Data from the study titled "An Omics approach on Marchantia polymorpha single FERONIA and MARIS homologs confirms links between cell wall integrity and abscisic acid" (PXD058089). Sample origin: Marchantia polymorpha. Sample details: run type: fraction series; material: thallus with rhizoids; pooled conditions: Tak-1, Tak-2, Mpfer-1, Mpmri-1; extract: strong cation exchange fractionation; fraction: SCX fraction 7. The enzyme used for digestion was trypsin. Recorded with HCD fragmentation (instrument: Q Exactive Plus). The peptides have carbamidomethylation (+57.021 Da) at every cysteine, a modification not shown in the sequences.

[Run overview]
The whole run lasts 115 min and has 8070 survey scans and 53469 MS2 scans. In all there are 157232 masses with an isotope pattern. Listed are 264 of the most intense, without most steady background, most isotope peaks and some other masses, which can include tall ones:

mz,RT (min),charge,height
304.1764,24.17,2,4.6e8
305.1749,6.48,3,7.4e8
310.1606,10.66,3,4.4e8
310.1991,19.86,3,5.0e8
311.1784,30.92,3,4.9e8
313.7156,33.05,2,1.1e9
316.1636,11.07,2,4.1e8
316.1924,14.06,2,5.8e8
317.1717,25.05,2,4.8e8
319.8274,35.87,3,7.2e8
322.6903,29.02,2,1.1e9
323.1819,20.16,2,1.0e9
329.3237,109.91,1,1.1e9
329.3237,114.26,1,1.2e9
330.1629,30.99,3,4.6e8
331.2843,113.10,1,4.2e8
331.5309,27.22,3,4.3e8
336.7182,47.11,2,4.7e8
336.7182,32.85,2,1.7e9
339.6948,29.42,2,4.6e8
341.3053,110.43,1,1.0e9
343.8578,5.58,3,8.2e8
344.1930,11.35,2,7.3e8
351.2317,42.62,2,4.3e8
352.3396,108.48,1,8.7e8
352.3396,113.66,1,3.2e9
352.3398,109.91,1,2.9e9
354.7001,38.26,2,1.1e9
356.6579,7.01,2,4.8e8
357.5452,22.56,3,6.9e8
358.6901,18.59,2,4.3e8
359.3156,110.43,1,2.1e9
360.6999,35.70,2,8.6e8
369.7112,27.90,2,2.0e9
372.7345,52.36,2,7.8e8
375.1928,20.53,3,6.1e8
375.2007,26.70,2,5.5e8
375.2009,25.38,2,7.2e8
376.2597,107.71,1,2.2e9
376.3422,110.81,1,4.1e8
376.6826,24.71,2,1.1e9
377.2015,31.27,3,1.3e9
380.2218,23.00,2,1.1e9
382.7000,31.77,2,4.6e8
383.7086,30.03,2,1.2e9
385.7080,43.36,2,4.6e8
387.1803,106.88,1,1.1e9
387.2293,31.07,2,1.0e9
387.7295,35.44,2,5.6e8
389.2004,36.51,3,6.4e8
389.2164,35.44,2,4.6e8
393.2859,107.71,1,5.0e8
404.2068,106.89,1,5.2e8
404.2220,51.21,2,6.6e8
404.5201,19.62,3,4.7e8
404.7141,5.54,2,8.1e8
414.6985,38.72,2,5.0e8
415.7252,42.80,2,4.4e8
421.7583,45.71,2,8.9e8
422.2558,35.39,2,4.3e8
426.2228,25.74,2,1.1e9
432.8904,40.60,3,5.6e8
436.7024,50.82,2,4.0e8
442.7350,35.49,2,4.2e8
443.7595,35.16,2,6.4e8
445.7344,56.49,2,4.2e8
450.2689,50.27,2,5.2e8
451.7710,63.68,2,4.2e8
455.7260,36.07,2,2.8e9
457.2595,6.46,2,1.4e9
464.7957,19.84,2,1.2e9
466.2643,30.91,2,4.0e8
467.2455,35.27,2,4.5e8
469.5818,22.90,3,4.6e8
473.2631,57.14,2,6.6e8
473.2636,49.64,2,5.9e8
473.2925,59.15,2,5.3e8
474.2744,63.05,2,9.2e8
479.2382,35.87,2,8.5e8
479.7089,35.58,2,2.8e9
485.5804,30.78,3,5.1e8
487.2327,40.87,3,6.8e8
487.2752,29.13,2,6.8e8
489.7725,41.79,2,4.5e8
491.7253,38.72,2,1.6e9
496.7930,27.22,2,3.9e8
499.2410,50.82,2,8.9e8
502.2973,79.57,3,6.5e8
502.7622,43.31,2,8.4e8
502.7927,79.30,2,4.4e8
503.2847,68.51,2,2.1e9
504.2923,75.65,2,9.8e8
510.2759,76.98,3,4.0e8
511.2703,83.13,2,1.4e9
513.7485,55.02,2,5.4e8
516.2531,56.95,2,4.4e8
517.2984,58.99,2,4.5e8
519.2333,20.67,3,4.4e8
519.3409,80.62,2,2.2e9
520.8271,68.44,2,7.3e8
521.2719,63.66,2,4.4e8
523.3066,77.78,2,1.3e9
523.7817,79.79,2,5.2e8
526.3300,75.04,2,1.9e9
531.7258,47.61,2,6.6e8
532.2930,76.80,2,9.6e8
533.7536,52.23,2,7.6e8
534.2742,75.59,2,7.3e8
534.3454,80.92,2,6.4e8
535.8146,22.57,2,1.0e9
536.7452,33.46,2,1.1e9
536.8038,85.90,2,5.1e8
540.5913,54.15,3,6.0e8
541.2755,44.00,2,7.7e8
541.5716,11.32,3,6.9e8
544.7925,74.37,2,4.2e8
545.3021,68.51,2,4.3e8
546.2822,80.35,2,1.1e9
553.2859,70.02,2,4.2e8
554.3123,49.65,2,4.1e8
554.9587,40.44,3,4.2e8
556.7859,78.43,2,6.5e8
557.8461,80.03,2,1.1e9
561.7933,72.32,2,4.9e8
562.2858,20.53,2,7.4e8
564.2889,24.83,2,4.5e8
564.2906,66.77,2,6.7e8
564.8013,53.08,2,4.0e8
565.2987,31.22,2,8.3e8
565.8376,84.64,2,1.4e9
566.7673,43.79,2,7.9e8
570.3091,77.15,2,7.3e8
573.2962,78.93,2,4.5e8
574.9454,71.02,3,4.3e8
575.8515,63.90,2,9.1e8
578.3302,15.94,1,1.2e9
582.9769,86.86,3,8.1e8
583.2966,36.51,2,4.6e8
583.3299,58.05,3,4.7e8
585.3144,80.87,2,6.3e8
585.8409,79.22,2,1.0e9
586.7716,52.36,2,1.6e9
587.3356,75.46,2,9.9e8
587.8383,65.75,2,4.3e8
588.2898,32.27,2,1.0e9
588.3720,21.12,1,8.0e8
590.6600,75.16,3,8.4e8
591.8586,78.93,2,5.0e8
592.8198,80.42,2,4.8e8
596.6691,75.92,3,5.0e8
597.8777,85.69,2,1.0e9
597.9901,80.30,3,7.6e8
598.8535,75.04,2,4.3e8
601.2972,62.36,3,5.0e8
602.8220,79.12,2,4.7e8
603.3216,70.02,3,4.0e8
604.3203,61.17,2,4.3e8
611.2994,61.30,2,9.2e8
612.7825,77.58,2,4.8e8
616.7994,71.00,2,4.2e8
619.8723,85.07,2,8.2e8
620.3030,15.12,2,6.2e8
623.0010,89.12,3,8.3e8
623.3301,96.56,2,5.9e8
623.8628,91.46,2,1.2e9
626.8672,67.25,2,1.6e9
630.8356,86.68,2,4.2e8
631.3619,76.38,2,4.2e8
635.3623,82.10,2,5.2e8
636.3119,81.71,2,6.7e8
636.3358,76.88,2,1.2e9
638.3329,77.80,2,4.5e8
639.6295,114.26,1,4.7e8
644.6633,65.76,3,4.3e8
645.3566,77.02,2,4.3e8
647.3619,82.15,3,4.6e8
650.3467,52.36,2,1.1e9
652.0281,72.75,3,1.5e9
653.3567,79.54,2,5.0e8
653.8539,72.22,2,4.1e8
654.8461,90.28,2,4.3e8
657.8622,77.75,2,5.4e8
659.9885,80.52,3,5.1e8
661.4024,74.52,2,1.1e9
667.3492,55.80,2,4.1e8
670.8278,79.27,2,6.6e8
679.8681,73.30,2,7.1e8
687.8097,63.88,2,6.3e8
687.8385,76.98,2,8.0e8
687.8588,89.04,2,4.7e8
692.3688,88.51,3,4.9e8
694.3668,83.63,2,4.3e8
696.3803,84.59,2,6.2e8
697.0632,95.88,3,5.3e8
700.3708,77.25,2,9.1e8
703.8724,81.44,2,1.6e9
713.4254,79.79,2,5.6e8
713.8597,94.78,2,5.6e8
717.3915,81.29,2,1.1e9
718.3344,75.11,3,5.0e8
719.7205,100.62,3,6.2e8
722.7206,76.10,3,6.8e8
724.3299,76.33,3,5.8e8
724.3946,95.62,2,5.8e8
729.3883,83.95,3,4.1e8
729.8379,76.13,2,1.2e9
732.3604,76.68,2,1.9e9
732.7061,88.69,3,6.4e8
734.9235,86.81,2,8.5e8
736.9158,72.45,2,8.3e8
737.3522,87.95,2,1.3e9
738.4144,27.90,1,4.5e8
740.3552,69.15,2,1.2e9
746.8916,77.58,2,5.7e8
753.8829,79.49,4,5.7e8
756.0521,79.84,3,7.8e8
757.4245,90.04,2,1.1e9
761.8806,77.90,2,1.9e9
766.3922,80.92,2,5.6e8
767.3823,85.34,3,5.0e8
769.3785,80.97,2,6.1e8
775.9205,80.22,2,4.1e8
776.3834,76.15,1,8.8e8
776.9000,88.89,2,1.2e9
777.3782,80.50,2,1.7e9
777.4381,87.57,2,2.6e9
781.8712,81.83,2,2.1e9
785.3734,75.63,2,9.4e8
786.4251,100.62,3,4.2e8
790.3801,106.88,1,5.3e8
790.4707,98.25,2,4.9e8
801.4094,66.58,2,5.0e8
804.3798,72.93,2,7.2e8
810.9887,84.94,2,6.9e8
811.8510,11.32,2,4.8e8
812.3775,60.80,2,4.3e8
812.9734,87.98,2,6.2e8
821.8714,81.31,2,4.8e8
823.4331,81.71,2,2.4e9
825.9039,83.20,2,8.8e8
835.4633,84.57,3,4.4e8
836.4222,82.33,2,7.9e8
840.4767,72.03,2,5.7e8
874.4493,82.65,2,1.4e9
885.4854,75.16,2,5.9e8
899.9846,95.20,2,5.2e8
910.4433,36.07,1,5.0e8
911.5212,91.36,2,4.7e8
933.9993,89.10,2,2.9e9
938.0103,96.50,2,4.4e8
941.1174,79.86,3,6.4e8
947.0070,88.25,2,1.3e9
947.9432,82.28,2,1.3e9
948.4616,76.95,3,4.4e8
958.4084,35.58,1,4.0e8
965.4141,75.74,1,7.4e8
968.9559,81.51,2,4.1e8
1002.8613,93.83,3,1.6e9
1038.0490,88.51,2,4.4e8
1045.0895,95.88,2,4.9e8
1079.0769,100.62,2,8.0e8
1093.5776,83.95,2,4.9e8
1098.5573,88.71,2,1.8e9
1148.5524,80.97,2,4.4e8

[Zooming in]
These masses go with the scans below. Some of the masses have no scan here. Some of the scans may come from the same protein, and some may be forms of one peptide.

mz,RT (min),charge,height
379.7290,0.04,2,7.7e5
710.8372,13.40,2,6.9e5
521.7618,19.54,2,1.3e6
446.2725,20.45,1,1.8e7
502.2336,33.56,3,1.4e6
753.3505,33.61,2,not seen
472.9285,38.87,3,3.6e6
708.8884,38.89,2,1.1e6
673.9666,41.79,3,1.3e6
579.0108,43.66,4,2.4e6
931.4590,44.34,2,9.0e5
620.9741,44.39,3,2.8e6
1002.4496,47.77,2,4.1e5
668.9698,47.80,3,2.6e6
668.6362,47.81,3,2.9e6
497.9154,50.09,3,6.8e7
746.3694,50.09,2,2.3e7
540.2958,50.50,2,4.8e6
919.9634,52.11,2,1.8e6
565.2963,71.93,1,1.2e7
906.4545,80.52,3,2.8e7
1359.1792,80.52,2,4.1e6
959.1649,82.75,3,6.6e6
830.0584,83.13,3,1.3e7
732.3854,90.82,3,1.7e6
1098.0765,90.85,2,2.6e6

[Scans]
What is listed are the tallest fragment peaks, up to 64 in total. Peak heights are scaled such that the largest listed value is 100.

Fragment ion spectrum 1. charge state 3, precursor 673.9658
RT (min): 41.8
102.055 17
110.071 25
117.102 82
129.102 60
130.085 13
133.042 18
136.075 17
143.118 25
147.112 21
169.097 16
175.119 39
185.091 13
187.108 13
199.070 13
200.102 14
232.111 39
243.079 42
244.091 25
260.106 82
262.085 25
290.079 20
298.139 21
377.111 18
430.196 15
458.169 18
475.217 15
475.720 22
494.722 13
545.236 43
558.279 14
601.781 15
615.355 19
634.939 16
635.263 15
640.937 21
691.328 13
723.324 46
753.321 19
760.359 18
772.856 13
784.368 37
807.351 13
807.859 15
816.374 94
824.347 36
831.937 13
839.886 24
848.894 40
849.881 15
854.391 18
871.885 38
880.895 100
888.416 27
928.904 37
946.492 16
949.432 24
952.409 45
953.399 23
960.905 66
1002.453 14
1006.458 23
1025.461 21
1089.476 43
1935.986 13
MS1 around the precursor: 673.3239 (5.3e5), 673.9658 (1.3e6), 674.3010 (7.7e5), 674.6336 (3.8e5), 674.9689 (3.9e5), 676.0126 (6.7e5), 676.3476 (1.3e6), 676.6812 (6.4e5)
Call: VCESVNEIHQAEM[Oxidation]SGASR (confidence 99%)
From: Exocyst complex component SEC5 (Mp_4g01630, A0AAF6B586)
Identified fragments: 175.12 y1, 753.32 y7, 824.35 y8, 952.41 y9, 1089.48 y10, 545.24 y10(2+), 601.78 y11(2+), 723.32 y13(2+), 772.86 y14(2+), 816.37 y15(2+), 880.90 y16(2+), 960.91 y17(2+), 260.11 b2, 760.36 y8-CH4SO, 888.42 y9-CH4SO, 691.33 y13-CH4SO(2+), 807.86 y15-NH3(2+), 848.89 y16-CH4SO(2+), 871.89 y16-H2O(2+), 458.17 b4-H2O, 232.11 a2, 169.10 internal SV-H2O, 187.11 internal SV, 200.10 internal QA, 244.09 internal NE, 262.09 internal CE-CO, 290.08 internal CE, 377.11 internal CES, 102.06 imm E, 110.07 imm H, 133.04 imm C(cam)

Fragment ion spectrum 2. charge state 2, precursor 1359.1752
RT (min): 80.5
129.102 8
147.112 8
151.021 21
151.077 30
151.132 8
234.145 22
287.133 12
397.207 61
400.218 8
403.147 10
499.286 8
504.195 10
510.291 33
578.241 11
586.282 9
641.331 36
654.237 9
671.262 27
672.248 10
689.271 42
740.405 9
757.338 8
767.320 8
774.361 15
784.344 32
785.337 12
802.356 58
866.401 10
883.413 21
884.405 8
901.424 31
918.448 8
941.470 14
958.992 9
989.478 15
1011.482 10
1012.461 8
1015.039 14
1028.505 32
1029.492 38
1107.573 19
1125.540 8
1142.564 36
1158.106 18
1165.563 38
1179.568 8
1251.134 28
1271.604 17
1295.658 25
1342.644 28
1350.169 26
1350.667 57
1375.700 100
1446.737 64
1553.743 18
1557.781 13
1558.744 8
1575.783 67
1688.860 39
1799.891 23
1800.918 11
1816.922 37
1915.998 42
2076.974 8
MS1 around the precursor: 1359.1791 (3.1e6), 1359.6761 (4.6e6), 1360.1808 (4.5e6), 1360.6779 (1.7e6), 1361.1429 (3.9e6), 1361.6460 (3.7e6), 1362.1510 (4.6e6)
Call: SEGETGQIVQIEAPIHSSNVMLYSK (confidence 99%)
From: KOW domain-containing protein (AXG93_1440s1090, A0A176W331)
Identified fragments: 147.11 y1, 234.15 y2, 397.21 y3, 510.29 y4, 641.33 y5, 740.41 y6, 941.47 y8, 1028.51 y9, 1165.56 y10, 1375.70 y12, 1446.74 y13, 1575.78 y14, 1688.86 y15, 1816.92 y16, 1916.00 y17, 1015.04 y18(2+), 1107.57 y20(2+), 1158.11 y21(2+), 1251.13 y23(2+), 403.15 b4, 504.20 b5, 689.27 b7, 802.36 b8, 901.42 b9, 1029.49 b10, 1142.56 b11, 1271.60 b12, 1342.64 b13, 989.48 b19(2+), 129.10 y1-H2O, 1557.78 y14-H2O, 1558.74 y14-NH3, 1799.89 y16-NH3, 671.26 b7-H2O, 672.25 b7-NH3, 784.34 b8-H2O, 785.34 b8-NH3, 883.41 b9-H2O, 884.41 b9-NH3, 1011.48 b10-H2O, 1012.46 b10-NH3, 1125.54 b11-NH3, 774.36 a8, 1350.17 p-H2O(2+), 1350.67 p-NH3(2+), 287.13 internal TGQ, 400.22 internal TGQI

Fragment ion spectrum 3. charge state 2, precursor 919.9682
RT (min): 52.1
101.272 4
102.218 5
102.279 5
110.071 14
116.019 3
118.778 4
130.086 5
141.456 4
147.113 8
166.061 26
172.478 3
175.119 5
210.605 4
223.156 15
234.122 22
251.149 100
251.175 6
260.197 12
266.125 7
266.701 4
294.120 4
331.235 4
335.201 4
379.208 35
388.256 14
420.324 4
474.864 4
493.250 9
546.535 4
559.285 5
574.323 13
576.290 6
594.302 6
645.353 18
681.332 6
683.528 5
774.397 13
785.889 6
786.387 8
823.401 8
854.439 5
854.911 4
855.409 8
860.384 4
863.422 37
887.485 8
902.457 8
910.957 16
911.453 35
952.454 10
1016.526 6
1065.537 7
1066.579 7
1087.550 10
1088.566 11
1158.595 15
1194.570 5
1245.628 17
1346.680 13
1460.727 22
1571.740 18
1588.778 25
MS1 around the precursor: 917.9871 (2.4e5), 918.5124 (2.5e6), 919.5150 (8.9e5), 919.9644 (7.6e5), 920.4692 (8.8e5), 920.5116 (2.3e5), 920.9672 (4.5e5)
Call: IHQNTSAAELEAGEGALK (confidence 99%)
From: Exocyst complex component SEC5 (Mp_4g01630, A0AAF6B586)
Identified fragments: 147.11 y1, 260.20 y2, 331.24 y3, 388.26 y4, 574.32 y6, 645.35 y7, 774.40 y8, 887.49 y9, 1016.53 y10, 1087.55 y11, 1158.60 y12, 1245.63 y13, 1346.68 y14, 1460.73 y15, 1588.78 y16, 863.42 y17(2+), 251.15 b2, 379.21 b3, 493.25 b4, 594.30 b5, 681.33 b6, 823.40 b8, 952.45 b9, 1065.54 b10, 1194.57 b11, 130.09 y1-NH3, 1571.74 y16-NH3, 785.89 y16-H2O(2+), 786.39 y16-NH3(2+), 854.91 y17-NH3(2+), 576.29 b5-H2O, 223.16 a2, 910.96 p-H2O(2+), 911.45 p-NH3(2+), 266.13 internal HQ, 110.07 imm H, 855.41 y17-NH3(2+)+i

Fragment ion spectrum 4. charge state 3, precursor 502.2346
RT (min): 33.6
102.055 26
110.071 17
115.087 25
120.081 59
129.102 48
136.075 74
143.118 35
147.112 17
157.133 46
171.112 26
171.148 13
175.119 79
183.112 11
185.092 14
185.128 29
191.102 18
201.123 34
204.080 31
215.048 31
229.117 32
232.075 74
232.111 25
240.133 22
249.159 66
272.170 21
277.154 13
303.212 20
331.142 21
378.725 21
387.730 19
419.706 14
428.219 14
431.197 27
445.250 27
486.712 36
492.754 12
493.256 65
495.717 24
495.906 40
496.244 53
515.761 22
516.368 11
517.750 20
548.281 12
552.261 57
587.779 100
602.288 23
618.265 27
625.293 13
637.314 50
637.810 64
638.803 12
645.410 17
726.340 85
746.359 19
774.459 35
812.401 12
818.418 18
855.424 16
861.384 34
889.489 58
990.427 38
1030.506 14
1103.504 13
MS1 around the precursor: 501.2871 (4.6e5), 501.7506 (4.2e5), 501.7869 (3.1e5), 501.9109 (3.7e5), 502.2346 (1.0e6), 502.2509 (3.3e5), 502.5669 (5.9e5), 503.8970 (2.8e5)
Call: ACVALEDKDCAPR (confidence 99%)
From: Exocyst complex component SEC5 (Mp_4g01630, A0AAF6B586)
Identified fragments: 175.12 y1, 272.17 y2, 618.27 y5, 746.36 y6, 861.38 y7, 431.20 y7(2+), 990.43 y8, 495.72 y8(2+), 1103.50 y9, 552.26 y9(2+), 587.78 y10(2+), 637.31 y11(2+), 232.08 b2, 331.14 b3, 486.71 y8-H2O(2+), 204.08 a2, 102.06 imm E, 637.81 y11(2+)+i

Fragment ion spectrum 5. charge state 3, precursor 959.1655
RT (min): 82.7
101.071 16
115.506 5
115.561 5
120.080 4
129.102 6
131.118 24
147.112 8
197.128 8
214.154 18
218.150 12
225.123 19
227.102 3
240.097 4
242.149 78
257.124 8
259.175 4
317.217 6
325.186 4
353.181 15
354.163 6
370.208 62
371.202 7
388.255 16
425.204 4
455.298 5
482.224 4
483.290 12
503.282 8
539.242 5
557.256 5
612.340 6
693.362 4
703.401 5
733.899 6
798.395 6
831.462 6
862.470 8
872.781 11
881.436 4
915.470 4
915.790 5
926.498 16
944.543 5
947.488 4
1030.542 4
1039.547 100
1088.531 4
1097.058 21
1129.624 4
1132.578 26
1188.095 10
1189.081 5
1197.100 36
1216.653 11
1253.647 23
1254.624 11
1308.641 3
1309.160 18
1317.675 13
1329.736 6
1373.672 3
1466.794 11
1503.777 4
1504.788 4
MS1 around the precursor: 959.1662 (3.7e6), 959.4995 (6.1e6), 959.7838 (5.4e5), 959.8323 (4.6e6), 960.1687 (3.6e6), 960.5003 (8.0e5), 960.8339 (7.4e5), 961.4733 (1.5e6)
Call: LQQIEADPEGAGTVHLSNAIQTVDAVAK (confidence 99%)
From: Exocyst complex component SEC5 (Mp_4g01630, A0AAF6B586)
Identified fragments: 147.11 y1, 218.15 y2, 317.22 y3, 388.26 y4, 503.28 y5, 703.40 y7, 831.46 y8, 944.54 y9, 1129.62 y11, 1216.65 y12, 1329.74 y13, 1466.79 y14, 733.90 y14(2+), 862.47 y17(2+), 926.50 y19(2+), 1039.55 y21(2+), 1097.06 y22(2+), 1132.58 y23(2+), 1197.10 y24(2+), 1253.65 y25(2+), 1317.68 y26(2+), 242.15 b2, 370.21 b3, 483.29 b4, 612.34 b5, 798.40 b7, 129.10 y1-H2O, 1030.54 y21-H2O(2+), 1188.10 y24-H2O(2+), 1309.16 y26-NH3(2+), 225.12 b2-NH3, 353.18 b3-NH3, 214.15 a2, 455.30 a4, 227.10 internal PE, 257.12 internal QQ, 101.07 imm Q

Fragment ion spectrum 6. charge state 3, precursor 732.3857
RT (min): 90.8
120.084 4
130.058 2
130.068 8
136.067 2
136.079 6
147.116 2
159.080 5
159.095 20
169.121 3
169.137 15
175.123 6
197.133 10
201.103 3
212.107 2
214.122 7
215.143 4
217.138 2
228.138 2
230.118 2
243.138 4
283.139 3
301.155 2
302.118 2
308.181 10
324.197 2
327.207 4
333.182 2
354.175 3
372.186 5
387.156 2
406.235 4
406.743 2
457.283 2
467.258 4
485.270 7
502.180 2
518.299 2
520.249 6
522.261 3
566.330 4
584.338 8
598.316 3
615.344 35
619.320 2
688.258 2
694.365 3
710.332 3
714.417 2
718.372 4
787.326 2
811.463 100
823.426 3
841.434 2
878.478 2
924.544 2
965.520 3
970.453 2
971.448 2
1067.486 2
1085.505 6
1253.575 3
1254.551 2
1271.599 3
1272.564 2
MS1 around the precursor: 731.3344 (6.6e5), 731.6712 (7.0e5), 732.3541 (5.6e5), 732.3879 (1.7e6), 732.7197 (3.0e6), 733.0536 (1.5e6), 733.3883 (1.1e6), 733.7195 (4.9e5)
Call: GATAALVQEEDWIPVPTIER (confidence 99%)
From: Exocyst complex component SEC5 (Mp_4g01630, A0AAF6B586)
Identified fragments: 518.30 y4, 615.34 y5, 308.18 y5(2+), 714.42 y6, 811.46 y7, 406.24 y7(2+), 924.54 y8, 301.16 b4, 372.19 b5, 485.27 b6, 584.34 b7, 841.43 b9, 1085.51 b11, 1271.60 b12, 598.32 y5-NH3, 283.14 b4-H2O, 354.18 b5-H2O, 467.26 b6-H2O, 566.33 b7-H2O, 823.43 b9-H2O, 1067.49 b11-H2O, 1253.58 b12-H2O, 1254.55 b12-NH3

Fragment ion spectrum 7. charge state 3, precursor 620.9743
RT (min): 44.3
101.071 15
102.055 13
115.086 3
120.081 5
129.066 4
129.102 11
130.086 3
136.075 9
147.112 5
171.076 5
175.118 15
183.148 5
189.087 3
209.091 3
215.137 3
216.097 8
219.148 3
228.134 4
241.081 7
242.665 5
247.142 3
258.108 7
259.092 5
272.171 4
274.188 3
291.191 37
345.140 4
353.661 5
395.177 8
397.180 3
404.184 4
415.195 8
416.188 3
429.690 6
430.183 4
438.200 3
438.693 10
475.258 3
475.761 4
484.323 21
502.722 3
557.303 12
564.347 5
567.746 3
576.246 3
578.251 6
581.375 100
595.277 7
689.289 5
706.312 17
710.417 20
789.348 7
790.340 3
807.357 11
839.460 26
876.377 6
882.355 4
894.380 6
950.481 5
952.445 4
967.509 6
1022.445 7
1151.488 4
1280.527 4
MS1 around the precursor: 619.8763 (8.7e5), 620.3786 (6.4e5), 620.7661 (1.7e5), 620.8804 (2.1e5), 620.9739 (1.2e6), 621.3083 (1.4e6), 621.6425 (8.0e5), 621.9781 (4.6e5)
Call: KGNDYQTSQEEPPLVR (confidence 99%)
From: Exocyst complex component SEC5 (Mp_4g01630, A0AAF6B586)
Identified fragments: 175.12 y1, 274.19 y2, 484.32 y4, 242.67 y4(2+), 581.38 y5, 291.19 y5(2+), 710.42 y6, 839.46 y7, 967.51 y8, 415.20 b4, 578.25 b5, 706.31 b6, 353.66 b6(2+), 807.36 b7, 404.18 b7(2+), 894.38 b8, 1022.45 b9, 1151.49 b10, 576.25 b10(2+), 1280.53 b11, 689.29 b12(2+), 564.35 y5-NH3, 950.48 y8-NH3, 475.26 y8-H2O(2+), 397.18 b4-H2O, 789.35 b7-H2O, 790.34 b7-NH3, 395.18 b7-H2O(2+), 876.38 b8-H2O, 438.69 b8-H2O(2+), 502.72 b9-H2O(2+), 567.75 b10-NH3(2+), 272.17 a3, 171.08 internal TS-H2O, 189.09 internal TS, 216.10 internal SQ, 241.08 internal EE-H2O, 258.11 internal QE, 259.09 internal EE, 345.14 internal SQE, 101.07 imm Q, 102.06 imm E, 136.08 imm Y, 475.76 y8-H2O(2+)+i

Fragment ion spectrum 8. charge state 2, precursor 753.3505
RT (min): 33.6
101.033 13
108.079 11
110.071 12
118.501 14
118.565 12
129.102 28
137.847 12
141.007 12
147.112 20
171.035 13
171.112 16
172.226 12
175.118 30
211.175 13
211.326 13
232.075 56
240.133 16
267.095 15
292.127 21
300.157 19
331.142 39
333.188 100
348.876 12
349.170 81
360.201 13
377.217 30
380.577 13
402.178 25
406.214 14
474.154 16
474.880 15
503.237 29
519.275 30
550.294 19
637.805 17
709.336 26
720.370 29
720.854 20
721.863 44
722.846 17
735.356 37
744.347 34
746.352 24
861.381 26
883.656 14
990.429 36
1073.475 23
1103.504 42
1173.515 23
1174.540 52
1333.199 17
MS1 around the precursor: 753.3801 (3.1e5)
Call: ACVALEDKDCAPR via the M+1 peak (confidence 99%)
From: Exocyst complex component SEC5 (Mp_4g01630, A0AAF6B586)
Identified fragments: 175.12 y1, 503.24 y4, 746.35 y6, 861.38 y7, 990.43 y8, 1103.50 y9, 1174.54 y10, 232.08 b2, 331.14 b3, 402.18 b4

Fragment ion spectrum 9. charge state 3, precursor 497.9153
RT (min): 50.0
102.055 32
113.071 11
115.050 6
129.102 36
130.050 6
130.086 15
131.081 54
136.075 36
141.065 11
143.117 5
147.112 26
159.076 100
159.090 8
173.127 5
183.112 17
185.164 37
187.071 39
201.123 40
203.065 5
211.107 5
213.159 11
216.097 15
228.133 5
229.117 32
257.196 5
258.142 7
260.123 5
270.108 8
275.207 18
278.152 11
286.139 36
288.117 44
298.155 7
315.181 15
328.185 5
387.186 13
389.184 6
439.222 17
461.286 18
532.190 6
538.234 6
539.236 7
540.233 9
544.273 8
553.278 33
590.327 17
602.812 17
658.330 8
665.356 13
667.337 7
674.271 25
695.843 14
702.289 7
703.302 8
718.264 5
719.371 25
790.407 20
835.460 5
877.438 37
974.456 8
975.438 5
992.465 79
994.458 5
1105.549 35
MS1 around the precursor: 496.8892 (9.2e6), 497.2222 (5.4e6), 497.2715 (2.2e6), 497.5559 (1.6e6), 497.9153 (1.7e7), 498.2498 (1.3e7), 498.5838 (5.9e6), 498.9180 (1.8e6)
Call: TGEVIDSAEEWKK (confidence 99%)
From: KOW domain-containing protein (AXG93_1440s1090, A0A176W331)
Identified fragments: 147.11 y1, 275.21 y2, 461.29 y3, 590.33 y4, 719.37 y5, 790.41 y6, 877.44 y7, 439.22 y7(2+), 992.47 y8, 1105.55 y9, 553.28 y9(2+), 602.81 y10(2+), 667.34 y11(2+), 695.84 y12(2+), 159.08 b2, 288.12 b3, 387.19 b4, 129.10 y1-H2O, 130.09 y1-NH3, 257.20 y2-H2O, 974.46 y8-H2O, 975.44 y8-NH3, 544.27 y9-H2O(2+), 658.33 y11-H2O(2+), 141.07 b2-H2O, 270.11 b3-H2O, 131.08 a2, 260.12 a3, 185.16 internal VI-CO, 187.07 internal GE, 201.12 internal EV-CO, 203.07 internal DS, 211.11 internal EV-H2O, 213.16 internal VI, 229.12 internal EV, 286.14 internal GEV, 315.18 internal WK, 328.19 internal VID, 102.06 imm E, 159.09 imm W

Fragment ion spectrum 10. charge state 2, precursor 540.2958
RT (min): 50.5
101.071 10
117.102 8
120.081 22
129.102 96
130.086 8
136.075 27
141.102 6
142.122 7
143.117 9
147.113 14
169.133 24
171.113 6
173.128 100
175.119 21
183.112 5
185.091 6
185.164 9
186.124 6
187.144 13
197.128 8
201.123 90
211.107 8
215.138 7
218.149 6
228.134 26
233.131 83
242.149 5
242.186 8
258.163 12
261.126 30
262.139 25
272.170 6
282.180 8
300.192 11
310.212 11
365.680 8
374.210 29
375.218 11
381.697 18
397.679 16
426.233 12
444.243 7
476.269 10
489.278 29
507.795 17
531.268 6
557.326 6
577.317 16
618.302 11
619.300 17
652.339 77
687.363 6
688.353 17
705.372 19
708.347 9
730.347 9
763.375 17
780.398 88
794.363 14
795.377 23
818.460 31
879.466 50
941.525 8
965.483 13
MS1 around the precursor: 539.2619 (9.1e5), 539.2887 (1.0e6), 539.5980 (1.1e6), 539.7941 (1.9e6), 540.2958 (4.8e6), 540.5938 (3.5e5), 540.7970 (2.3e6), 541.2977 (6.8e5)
Call: SLVQYTNVR (confidence 99%)
From: Exocyst complex component SEC5 (Mp_4g01630, A0AAF6B586)
Identified fragments: 175.12 y1, 489.28 y4, 652.34 y5, 780.40 y6, 879.47 y7, 201.12 b2, 300.19 b3, 763.38 y6-NH3, 381.70 y6-H2O(2+), 183.11 b2-H2O, 282.18 b3-H2O, 173.13 a2, 228.13 internal VQ, 101.07 imm Q, 136.08 imm Y

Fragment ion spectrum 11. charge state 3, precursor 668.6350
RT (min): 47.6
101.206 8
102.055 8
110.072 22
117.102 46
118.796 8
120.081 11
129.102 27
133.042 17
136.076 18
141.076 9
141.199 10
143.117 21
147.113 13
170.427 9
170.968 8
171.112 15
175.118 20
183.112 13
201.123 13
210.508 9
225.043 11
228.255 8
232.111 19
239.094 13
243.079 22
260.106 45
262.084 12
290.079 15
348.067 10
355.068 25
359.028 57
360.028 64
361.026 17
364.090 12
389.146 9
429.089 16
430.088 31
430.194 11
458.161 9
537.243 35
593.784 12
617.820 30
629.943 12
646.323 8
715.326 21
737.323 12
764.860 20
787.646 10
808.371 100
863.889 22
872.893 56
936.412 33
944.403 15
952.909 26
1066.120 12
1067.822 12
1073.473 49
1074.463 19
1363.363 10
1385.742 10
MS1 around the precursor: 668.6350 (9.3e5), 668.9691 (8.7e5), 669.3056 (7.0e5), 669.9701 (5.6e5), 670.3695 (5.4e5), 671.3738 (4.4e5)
Compared with scan 1, this peptide measures about 15.99 Da lighter. Shared peaks include scan 1's b2 and y1. Moved by the same mass, divided by the ion's charge: scan 1's y7 to 737.32, y8 to 808.37, y9 to 936.41, y10 to 1073.47, y10(2+) to 537.24.
Call: VCESVNEIHQAEMSGASR (confidence 99%)
From: Exocyst complex component SEC5 (Mp_4g01630, A0AAF6B586)
Identified fragments: 175.12 y1, 737.32 y7, 808.37 y8, 936.41 y9, 1073.47 y10, 537.24 y10(2+), 593.78 y11(2+), 715.33 y13(2+), 764.86 y14(2+), 872.89 y16(2+), 952.91 y17(2+), 260.11 b2, 389.15 b3, 863.89 y16-H2O(2+), 944.40 y17-NH3(2+), 232.11 a2, 262.08 internal CE-CO, 290.08 internal CE, 430.19 internal ESVN, 102.06 imm E, 110.07 imm H, 133.04 imm C(cam)

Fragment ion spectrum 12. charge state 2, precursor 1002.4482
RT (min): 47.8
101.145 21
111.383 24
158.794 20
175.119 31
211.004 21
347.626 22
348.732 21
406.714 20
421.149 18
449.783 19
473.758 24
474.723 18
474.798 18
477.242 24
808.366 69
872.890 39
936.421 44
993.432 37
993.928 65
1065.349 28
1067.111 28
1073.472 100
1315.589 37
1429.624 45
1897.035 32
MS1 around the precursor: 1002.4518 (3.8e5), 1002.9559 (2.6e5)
Same neutral mass as scan 11, in a different charge state and at about the same time. Recurring here: scan 11's y1, y8, y9, y10 and y16(2+).
Call: VCESVNEIHQAEMSGASR (confidence 90%)
From: Exocyst complex component SEC5 (Mp_4g01630, A0AAF6B586)
Identified fragments: 175.12 y1, 477.24 y5, 808.37 y8, 936.42 y9, 1073.47 y10, 1315.59 y12, 1429.62 y13, 872.89 y16(2+), 993.43 p-H2O(2+), 993.93 p-NH3(2+)

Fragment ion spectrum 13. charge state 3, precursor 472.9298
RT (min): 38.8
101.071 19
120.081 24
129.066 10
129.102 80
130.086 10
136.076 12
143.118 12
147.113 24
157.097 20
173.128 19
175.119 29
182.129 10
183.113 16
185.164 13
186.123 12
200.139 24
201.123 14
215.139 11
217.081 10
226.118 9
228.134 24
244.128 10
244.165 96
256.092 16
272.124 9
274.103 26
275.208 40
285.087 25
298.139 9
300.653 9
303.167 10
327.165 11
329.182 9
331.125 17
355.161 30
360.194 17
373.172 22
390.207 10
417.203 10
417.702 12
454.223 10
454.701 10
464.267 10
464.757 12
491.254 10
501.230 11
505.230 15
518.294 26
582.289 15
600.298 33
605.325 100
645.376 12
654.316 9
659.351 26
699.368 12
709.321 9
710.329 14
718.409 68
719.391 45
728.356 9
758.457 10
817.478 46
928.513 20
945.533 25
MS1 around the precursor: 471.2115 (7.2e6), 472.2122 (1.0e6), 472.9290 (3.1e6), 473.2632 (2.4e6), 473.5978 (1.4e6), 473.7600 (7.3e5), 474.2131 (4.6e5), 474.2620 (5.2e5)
Call: VGDTVQVISGADKK (confidence 99%)
From: KOW domain-containing protein (AXG93_1440s1090, A0A176W331)
Identified fragments: 147.11 y1, 275.21 y2, 518.29 y5, 605.33 y6, 303.17 y6(2+), 718.41 y7, 817.48 y8, 945.53 y9, 659.35 y13(2+), 157.10 b2, 272.12 b3, 373.17 b4, 600.30 b6, 699.37 b7, 130.09 y1-NH3, 928.51 y9-NH3, 464.27 y9-H2O(2+), 464.76 y9-NH3(2+), 355.16 b4-H2O, 582.29 b6-H2O, 129.10 a2, 244.13 a3, 129.07 internal GA, 173.13 internal TV-CO, 183.11 internal TV-H2O, 200.14 internal VQ-CO, 201.12 internal TV, 217.08 internal DT, 228.13 internal VQ, 256.09 internal GDT-H2O, 274.10 internal GDT, 329.18 internal TVQ, 331.13 internal SGAD, 101.07 imm Q

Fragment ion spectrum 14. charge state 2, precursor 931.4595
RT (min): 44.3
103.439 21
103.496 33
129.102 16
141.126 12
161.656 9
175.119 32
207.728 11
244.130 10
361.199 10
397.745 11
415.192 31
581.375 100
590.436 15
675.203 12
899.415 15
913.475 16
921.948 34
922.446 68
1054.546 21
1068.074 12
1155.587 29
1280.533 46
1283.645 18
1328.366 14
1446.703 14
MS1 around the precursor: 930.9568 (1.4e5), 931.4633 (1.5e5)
Call: KGNDYQTSQEEPPLVR via the M+1 peak (confidence 90%)
From: Exocyst complex component SEC5 (Mp_4g01630, A0AAF6B586)
Identified fragments: 175.12 y1, 581.38 y5, 1054.55 y9, 1155.59 y10, 1283.65 y11, 1446.70 y12, 415.19 b4, 1280.53 b11, 921.95 p-H2O(2+), 922.45 p-NH3(2+)

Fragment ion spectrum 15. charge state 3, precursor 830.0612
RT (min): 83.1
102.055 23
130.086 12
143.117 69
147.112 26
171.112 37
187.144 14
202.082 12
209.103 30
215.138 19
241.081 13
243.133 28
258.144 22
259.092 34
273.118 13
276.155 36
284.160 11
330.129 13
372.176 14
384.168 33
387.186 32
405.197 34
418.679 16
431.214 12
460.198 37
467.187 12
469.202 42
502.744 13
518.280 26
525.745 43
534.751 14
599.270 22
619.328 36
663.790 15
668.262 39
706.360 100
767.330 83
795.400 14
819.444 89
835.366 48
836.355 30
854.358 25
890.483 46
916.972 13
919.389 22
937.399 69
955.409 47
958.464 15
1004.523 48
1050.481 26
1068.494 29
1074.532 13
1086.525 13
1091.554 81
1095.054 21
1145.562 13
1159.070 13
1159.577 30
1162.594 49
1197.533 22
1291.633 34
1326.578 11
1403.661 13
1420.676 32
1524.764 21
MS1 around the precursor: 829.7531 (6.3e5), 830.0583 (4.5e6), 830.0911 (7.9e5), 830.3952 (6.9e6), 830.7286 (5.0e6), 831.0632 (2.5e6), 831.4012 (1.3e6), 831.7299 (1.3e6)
Call: AHEESNVSTIEEASNALSTLEEK (confidence 99%)
From: Exocyst complex component SEC5 (Mp_4g01630, A0AAF6B586)
Identified fragments: 147.11 y1, 276.16 y2, 405.20 y3, 518.28 y4, 619.33 y5, 706.36 y6, 819.44 y7, 890.48 y8, 1004.52 y9, 1091.55 y10, 1162.59 y11, 1291.63 y12, 1420.68 y13, 209.10 b2, 467.19 b4, 668.26 b6, 767.33 b7, 384.17 b7(2+), 854.36 b8, 955.41 b9, 1068.49 b10, 534.75 b10(2+), 1197.53 b11, 599.27 b11(2+), 1326.58 b12, 663.79 b12(2+), 835.37 b16(2+), 130.09 y1-NH3, 258.14 y2-H2O, 387.19 y3-H2O, 1074.53 y10-NH3, 1145.56 y11-NH3, 1403.66 y13-NH3, 836.36 b8-H2O, 418.68 b8-H2O(2+), 937.40 b9-H2O, 469.20 b9-H2O(2+), 1050.48 b10-H2O, 525.75 b10-H2O(2+), 187.14 internal TI-CO, 202.08 internal SN, 215.14 internal TI, 241.08 internal EE-H2O, 243.13 internal IE, 259.09 internal EE, 273.12 internal ASN, 330.13 internal EEA, 372.18 internal IEE, 431.21 internal STIE, 102.06 imm E
Probably mixed in: AVEDQIGLHPELVQYSYQELR [z=3] - 171.11 b2, 795.40 y6, 958.46 y7, 1086.53 y8, 1524.76 y12

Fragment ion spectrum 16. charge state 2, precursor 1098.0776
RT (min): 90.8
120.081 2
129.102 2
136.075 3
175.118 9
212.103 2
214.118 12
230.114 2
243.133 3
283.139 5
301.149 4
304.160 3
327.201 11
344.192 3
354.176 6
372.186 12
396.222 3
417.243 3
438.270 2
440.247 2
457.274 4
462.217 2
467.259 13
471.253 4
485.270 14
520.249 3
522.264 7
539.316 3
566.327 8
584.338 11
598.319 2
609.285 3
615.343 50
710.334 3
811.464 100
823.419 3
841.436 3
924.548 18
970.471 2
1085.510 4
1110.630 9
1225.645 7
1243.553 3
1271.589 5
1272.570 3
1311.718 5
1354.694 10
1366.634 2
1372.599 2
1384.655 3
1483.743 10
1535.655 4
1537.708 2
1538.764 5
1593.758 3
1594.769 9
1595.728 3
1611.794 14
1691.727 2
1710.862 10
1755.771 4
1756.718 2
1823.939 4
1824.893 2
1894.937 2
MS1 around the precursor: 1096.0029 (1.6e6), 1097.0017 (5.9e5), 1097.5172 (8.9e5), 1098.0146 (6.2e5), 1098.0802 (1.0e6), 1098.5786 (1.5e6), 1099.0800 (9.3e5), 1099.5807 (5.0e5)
Same neutral mass as scan 6, at another charge and at about the same time. Shared peaks include that scan's b6, b7, b9, b11, b12, y5, y7 and y8.
Call: GATAALVQEEDWIPVPTIER (confidence 90%)
From: Exocyst complex component SEC5 (Mp_4g01630, A0AAF6B586)
Identified fragments: 175.12 y1, 304.16 y2, 417.24 y3, 615.34 y5, 811.46 y7, 924.55 y8, 1110.63 y9, 1225.65 y10, 1354.69 y11, 1483.74 y12, 1611.79 y13, 1710.86 y14, 1823.94 y15, 230.11 b3, 301.15 b4, 372.19 b5, 485.27 b6, 584.34 b7, 841.44 b9, 970.47 b10, 1085.51 b11, 1271.59 b12, 598.32 y5-NH3, 1594.77 y13-NH3, 212.10 b3-H2O, 283.14 b4-H2O, 354.18 b5-H2O, 467.26 b6-H2O, 566.33 b7-H2O, 823.42 b9-H2O, 344.19 a5, 457.27 a6, 243.13 internal IE

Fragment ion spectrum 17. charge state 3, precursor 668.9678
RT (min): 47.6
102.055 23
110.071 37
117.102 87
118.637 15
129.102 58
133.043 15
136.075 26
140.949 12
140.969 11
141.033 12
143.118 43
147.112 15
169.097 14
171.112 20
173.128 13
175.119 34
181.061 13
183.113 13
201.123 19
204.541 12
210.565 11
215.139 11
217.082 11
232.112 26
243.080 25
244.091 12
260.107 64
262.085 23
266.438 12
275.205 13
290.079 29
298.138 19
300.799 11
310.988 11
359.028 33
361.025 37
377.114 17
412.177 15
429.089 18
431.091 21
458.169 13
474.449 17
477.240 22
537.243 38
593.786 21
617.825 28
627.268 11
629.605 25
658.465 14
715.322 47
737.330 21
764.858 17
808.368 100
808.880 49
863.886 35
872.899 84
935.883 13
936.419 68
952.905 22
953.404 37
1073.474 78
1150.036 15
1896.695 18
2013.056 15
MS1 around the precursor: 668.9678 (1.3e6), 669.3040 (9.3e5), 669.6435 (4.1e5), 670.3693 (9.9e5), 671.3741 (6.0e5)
Call: VCESVNEIHQAEMSGASR via the M+1 peak (confidence 99%)
From: Exocyst complex component SEC5 (Mp_4g01630, A0AAF6B586)
Identified fragments: 175.12 y1, 477.24 y5, 737.33 y7, 808.37 y8, 936.42 y9, 1073.47 y10, 537.24 y10(2+), 593.79 y11(2+), 715.32 y13(2+), 764.86 y14(2+), 872.90 y16(2+), 952.91 y17(2+), 260.11 b2, 863.89 y16-H2O(2+), 458.17 b4-H2O, 232.11 a2, 217.08 internal ES, 244.09 internal NE, 262.09 internal CE-CO, 290.08 internal CE, 377.11 internal CES, 102.06 imm E, 110.07 imm H, 133.04 imm C(cam), 953.40 y17(2+)+i

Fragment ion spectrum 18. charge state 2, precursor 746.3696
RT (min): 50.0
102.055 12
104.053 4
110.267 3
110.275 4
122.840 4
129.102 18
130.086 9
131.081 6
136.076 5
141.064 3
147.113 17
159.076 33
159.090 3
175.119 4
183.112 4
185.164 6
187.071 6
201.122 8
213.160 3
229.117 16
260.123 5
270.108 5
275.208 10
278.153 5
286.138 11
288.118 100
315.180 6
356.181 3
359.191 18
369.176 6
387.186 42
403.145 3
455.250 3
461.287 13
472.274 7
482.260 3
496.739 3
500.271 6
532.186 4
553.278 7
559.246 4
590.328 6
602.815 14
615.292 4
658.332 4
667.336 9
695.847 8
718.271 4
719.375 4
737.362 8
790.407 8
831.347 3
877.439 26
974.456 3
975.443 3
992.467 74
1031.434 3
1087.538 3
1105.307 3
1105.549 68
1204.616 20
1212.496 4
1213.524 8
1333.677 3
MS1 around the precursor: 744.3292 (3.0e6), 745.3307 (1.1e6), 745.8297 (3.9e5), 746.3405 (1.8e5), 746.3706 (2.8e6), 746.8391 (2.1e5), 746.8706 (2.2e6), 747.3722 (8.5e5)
Same neutral mass as scan 9, at another charge and at about the same time. The peaks in common include that scan's y6, y7, y8, y9, y9(2+), y10(2+), y11(2+) and y12(2+).
Call: TGEVIDSAEEWKK (confidence 99%)
From: KOW domain-containing protein (AXG93_1440s1090, A0A176W331)
Identified fragments: 147.11 y1, 275.21 y2, 461.29 y3, 590.33 y4, 719.38 y5, 790.41 y6, 877.44 y7, 992.47 y8, 496.74 y8(2+), 1105.55 y9, 553.28 y9(2+), 1204.62 y10, 602.82 y10(2+), 1333.68 y11, 667.34 y11(2+), 695.85 y12(2+), 159.08 b2, 288.12 b3, 387.19 b4, 500.27 b5, 615.29 b6, 129.10 y1-H2O, 130.09 y1-NH3, 974.46 y8-H2O, 975.44 y8-NH3, 1087.54 y9-H2O, 658.33 y11-H2O(2+), 141.06 b2-H2O, 270.11 b3-H2O, 369.18 b4-H2O, 482.26 b5-H2O, 131.08 a2, 260.12 a3, 359.19 a4, 472.27 a5, 737.36 p-H2O(2+), 185.16 internal VI-CO, 187.07 internal GE, 201.12 internal EV-CO, 213.16 internal VI, 229.12 internal EV, 286.14 internal GEV, 315.18 internal WK, 403.15 internal DSAE, 102.06 imm E, 159.09 imm W

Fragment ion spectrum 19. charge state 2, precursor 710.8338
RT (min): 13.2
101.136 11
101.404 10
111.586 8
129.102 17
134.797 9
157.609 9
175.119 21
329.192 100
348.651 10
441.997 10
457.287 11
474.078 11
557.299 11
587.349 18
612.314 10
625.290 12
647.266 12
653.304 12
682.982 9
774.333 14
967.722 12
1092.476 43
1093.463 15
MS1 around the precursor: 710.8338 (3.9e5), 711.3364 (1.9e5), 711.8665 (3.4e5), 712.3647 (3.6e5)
Call: KSSGSSLGGESDPGR (confidence 60%)
From: Exocyst complex component SEC5 (Mp_4g01630, A0AAF6B586), if the peptide is right
Identified fragments: 175.12 y1, 329.19 y3, 774.33 y8, 1092.48 b12

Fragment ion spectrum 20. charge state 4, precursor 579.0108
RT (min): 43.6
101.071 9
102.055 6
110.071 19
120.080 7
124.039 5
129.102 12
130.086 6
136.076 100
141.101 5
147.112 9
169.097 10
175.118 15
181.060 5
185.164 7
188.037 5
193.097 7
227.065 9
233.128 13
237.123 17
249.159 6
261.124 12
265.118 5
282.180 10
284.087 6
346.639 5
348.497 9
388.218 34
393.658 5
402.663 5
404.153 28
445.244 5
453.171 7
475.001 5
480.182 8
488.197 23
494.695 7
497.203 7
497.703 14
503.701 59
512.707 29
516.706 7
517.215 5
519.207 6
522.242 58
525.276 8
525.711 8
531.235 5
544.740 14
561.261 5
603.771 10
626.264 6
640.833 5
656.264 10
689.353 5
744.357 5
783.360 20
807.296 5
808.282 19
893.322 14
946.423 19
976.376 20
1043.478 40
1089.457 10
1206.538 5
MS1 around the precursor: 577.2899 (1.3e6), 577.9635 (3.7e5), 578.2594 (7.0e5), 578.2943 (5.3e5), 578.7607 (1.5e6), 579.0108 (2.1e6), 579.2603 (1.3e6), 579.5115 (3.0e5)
Call: QN[Deamidated]GASNHDPALYPYEEHPGSK via the M+1 peak (confidence 90%)
From: Exocyst complex component SEC5 (Mp_4g01630, A0AAF6B586)
Identified fragments: 147.11 y1, 388.22 y4, 525.28 y5, 783.36 y7, 946.42 y8, 1043.48 y9, 522.24 y9(2+), 348.50 y9(3+), 1206.54 y10, 603.77 y10(2+), 744.36 y13(2+), 497.20 b10(2+), 129.10 y1-H2O, 130.09 y1-NH3, 227.07 b2-NH3, 284.09 b3-NH3, 346.64 b7-H2O(2+), 807.30 b8-H2O, 808.28 b8-NH3, 404.15 b8-H2O(2+), 453.17 b9-NH3(2+), 976.38 b10-NH3, 488.20 b10-H2O(2+), 1089.46 b11-NH3, 544.74 b11-H2O(2+), 101.07 a1, 141.10 internal PA-CO, 169.10 internal PA, 233.13 internal YP-CO, 261.12 internal YP, 282.18 internal PAL, 445.24 internal PALY, 519.21 internal PYEE, 656.26 internal PYEEH, 102.06 imm E, 110.07 imm H, 136.08 imm Y, 497.70 b10(2+)+i

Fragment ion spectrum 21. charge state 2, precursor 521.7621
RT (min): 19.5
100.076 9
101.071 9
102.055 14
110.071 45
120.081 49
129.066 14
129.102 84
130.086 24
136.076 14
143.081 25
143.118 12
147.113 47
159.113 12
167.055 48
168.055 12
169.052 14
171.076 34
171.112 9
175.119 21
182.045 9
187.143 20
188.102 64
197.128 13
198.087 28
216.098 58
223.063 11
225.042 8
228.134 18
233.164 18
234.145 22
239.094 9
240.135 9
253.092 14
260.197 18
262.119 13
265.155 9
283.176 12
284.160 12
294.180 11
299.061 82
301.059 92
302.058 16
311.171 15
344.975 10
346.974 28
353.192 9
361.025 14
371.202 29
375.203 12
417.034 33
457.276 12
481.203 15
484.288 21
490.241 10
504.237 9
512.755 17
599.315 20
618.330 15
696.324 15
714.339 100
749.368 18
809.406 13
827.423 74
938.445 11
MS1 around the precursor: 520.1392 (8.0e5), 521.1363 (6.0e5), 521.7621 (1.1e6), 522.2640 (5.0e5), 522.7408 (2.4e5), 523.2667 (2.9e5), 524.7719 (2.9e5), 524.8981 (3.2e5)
Call: NTIDDIHSK (confidence 99%)
From: Exocyst complex component SEC5 (Mp_4g01630, A0AAF6B586)
Identified fragments: 147.11 y1, 234.15 y2, 371.20 y3, 484.29 y4, 599.32 y5, 714.34 y6, 827.42 y7, 216.10 b2, 129.10 y1-H2O, 130.09 y1-NH3, 353.19 y3-H2O, 696.32 y6-H2O, 809.41 y7-H2O, 198.09 b2-H2O, 311.17 b3-H2O, 188.10 a2, 512.76 p-H2O(2+), 481.20 internal DDIH, 110.07 imm H

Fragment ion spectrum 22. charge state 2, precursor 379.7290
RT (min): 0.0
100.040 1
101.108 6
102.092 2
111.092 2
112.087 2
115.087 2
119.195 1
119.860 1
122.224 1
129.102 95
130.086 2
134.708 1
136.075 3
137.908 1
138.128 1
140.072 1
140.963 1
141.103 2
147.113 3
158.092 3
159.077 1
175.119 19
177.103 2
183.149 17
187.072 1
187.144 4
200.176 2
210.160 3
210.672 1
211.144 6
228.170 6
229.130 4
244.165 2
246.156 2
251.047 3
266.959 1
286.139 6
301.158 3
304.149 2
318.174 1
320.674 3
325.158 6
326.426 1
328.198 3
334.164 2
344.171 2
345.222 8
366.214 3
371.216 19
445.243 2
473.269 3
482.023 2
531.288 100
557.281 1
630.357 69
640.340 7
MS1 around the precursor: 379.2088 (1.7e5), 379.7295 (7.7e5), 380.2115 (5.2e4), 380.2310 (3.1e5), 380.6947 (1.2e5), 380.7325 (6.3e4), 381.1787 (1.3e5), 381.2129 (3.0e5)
Call: KVGEVAR (confidence 99%)
From: KOW domain-containing protein (AXG93_1440s1090, A0A176W331)
Identified fragments: 175.12 y1, 246.16 y2, 345.22 y3, 531.29 y5, 630.36 y6, 228.17 b2, 158.09 y1-NH3, 229.13 y2-NH3, 328.20 y3-NH3, 210.16 b2-H2O, 211.14 b2-NH3, 101.11 a1, 200.18 a2, 371.22 p-NH3(2+), 159.08 internal GE-CO, 187.07 internal GE, 286.14 internal VGE, 112.09 imm R-NH3

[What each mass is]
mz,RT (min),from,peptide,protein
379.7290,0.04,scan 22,KVGEVAR,KOW domain-containing protein (A0A176W331)
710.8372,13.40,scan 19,KSSGSSLGGESDPGR (uncertain),"Exocyst complex component SEC5 (A0AAF6B586), if the peptide is right"
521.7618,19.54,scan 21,NTIDDIHSK,Exocyst complex component SEC5 (A0AAF6B586)
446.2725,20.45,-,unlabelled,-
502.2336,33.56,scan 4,ACVALEDKDCAPR,Exocyst complex component SEC5 (A0AAF6B586)
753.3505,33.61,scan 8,ACVALEDKDCAPR via the M+1 peak,Exocyst complex component SEC5 (A0AAF6B586)
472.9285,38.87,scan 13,VGDTVQVISGADKK,KOW domain-containing protein (A0A176W331)
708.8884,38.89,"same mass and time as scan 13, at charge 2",VGDTVQVISGADKK,KOW domain-containing protein (A0A176W331)
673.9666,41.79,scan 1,VCESVNEIHQAEM[Oxidation]SGASR,Exocyst complex component SEC5 (A0AAF6B586)
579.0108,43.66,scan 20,QN[Deamidated]GASNHDPALYPYEEHPGSK via the M+1 peak,Exocyst complex component SEC5 (A0AAF6B586)
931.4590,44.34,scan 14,KGNDYQTSQEEPPLVR via the M+1 peak,Exocyst complex component SEC5 (A0AAF6B586)
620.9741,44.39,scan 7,KGNDYQTSQEEPPLVR,Exocyst complex component SEC5 (A0AAF6B586)
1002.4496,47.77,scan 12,VCESVNEIHQAEMSGASR,Exocyst complex component SEC5 (A0AAF6B586)
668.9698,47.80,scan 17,VCESVNEIHQAEMSGASR via the M+1 peak,Exocyst complex component SEC5 (A0AAF6B586)
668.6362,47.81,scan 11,VCESVNEIHQAEMSGASR,Exocyst complex component SEC5 (A0AAF6B586)
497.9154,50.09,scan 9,TGEVIDSAEEWKK,KOW domain-containing protein (A0A176W331)
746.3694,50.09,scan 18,TGEVIDSAEEWKK,KOW domain-containing protein (A0A176W331)
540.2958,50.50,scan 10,SLVQYTNVR,Exocyst complex component SEC5 (A0AAF6B586)
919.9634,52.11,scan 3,IHQNTSAAELEAGEGALK,Exocyst complex component SEC5 (A0AAF6B586)
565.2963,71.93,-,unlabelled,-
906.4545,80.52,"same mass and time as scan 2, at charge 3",SEGETGQIVQIEAPIHSSNVMLYSK,KOW domain-containing protein (A0A176W331)
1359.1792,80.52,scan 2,SEGETGQIVQIEAPIHSSNVMLYSK,KOW domain-containing protein (A0A176W331)
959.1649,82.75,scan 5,LQQIEADPEGAGTVHLSNAIQTVDAVAK,Exocyst complex component SEC5 (A0AAF6B586)
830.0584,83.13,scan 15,AHEESNVSTIEEASNALSTLEEK,Exocyst complex component SEC5 (A0AAF6B586)
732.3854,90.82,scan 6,GATAALVQEEDWIPVPTIER,Exocyst complex component SEC5 (A0AAF6B586)
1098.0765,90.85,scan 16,GATAALVQEEDWIPVPTIER,Exocyst complex component SEC5 (A0AAF6B586)

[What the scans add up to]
- Scans 1, 3, 4, 5, 6, 7, 8, 10, 11, 12, 14, 15, 16, 17, 20 and 21: 10 peptides of Exocyst complex component SEC5 (Mp_4g01630, A0AAF6B586). These scans cover residues 199-214, 238-255, 281-317, 374-382, 562-582, 633-645, 672-691, 845-867 and 1002-1019 of its 1178 residues. Scan 19 may belong here too.
- Scans 2, 9, 13, 18 and 22: 4 peptides of KOW domain-containing protein (AXG93_1440s1090, A0A176W331). These scans cover residues 120-140, 164-188 and 213-225 of its 236 residues.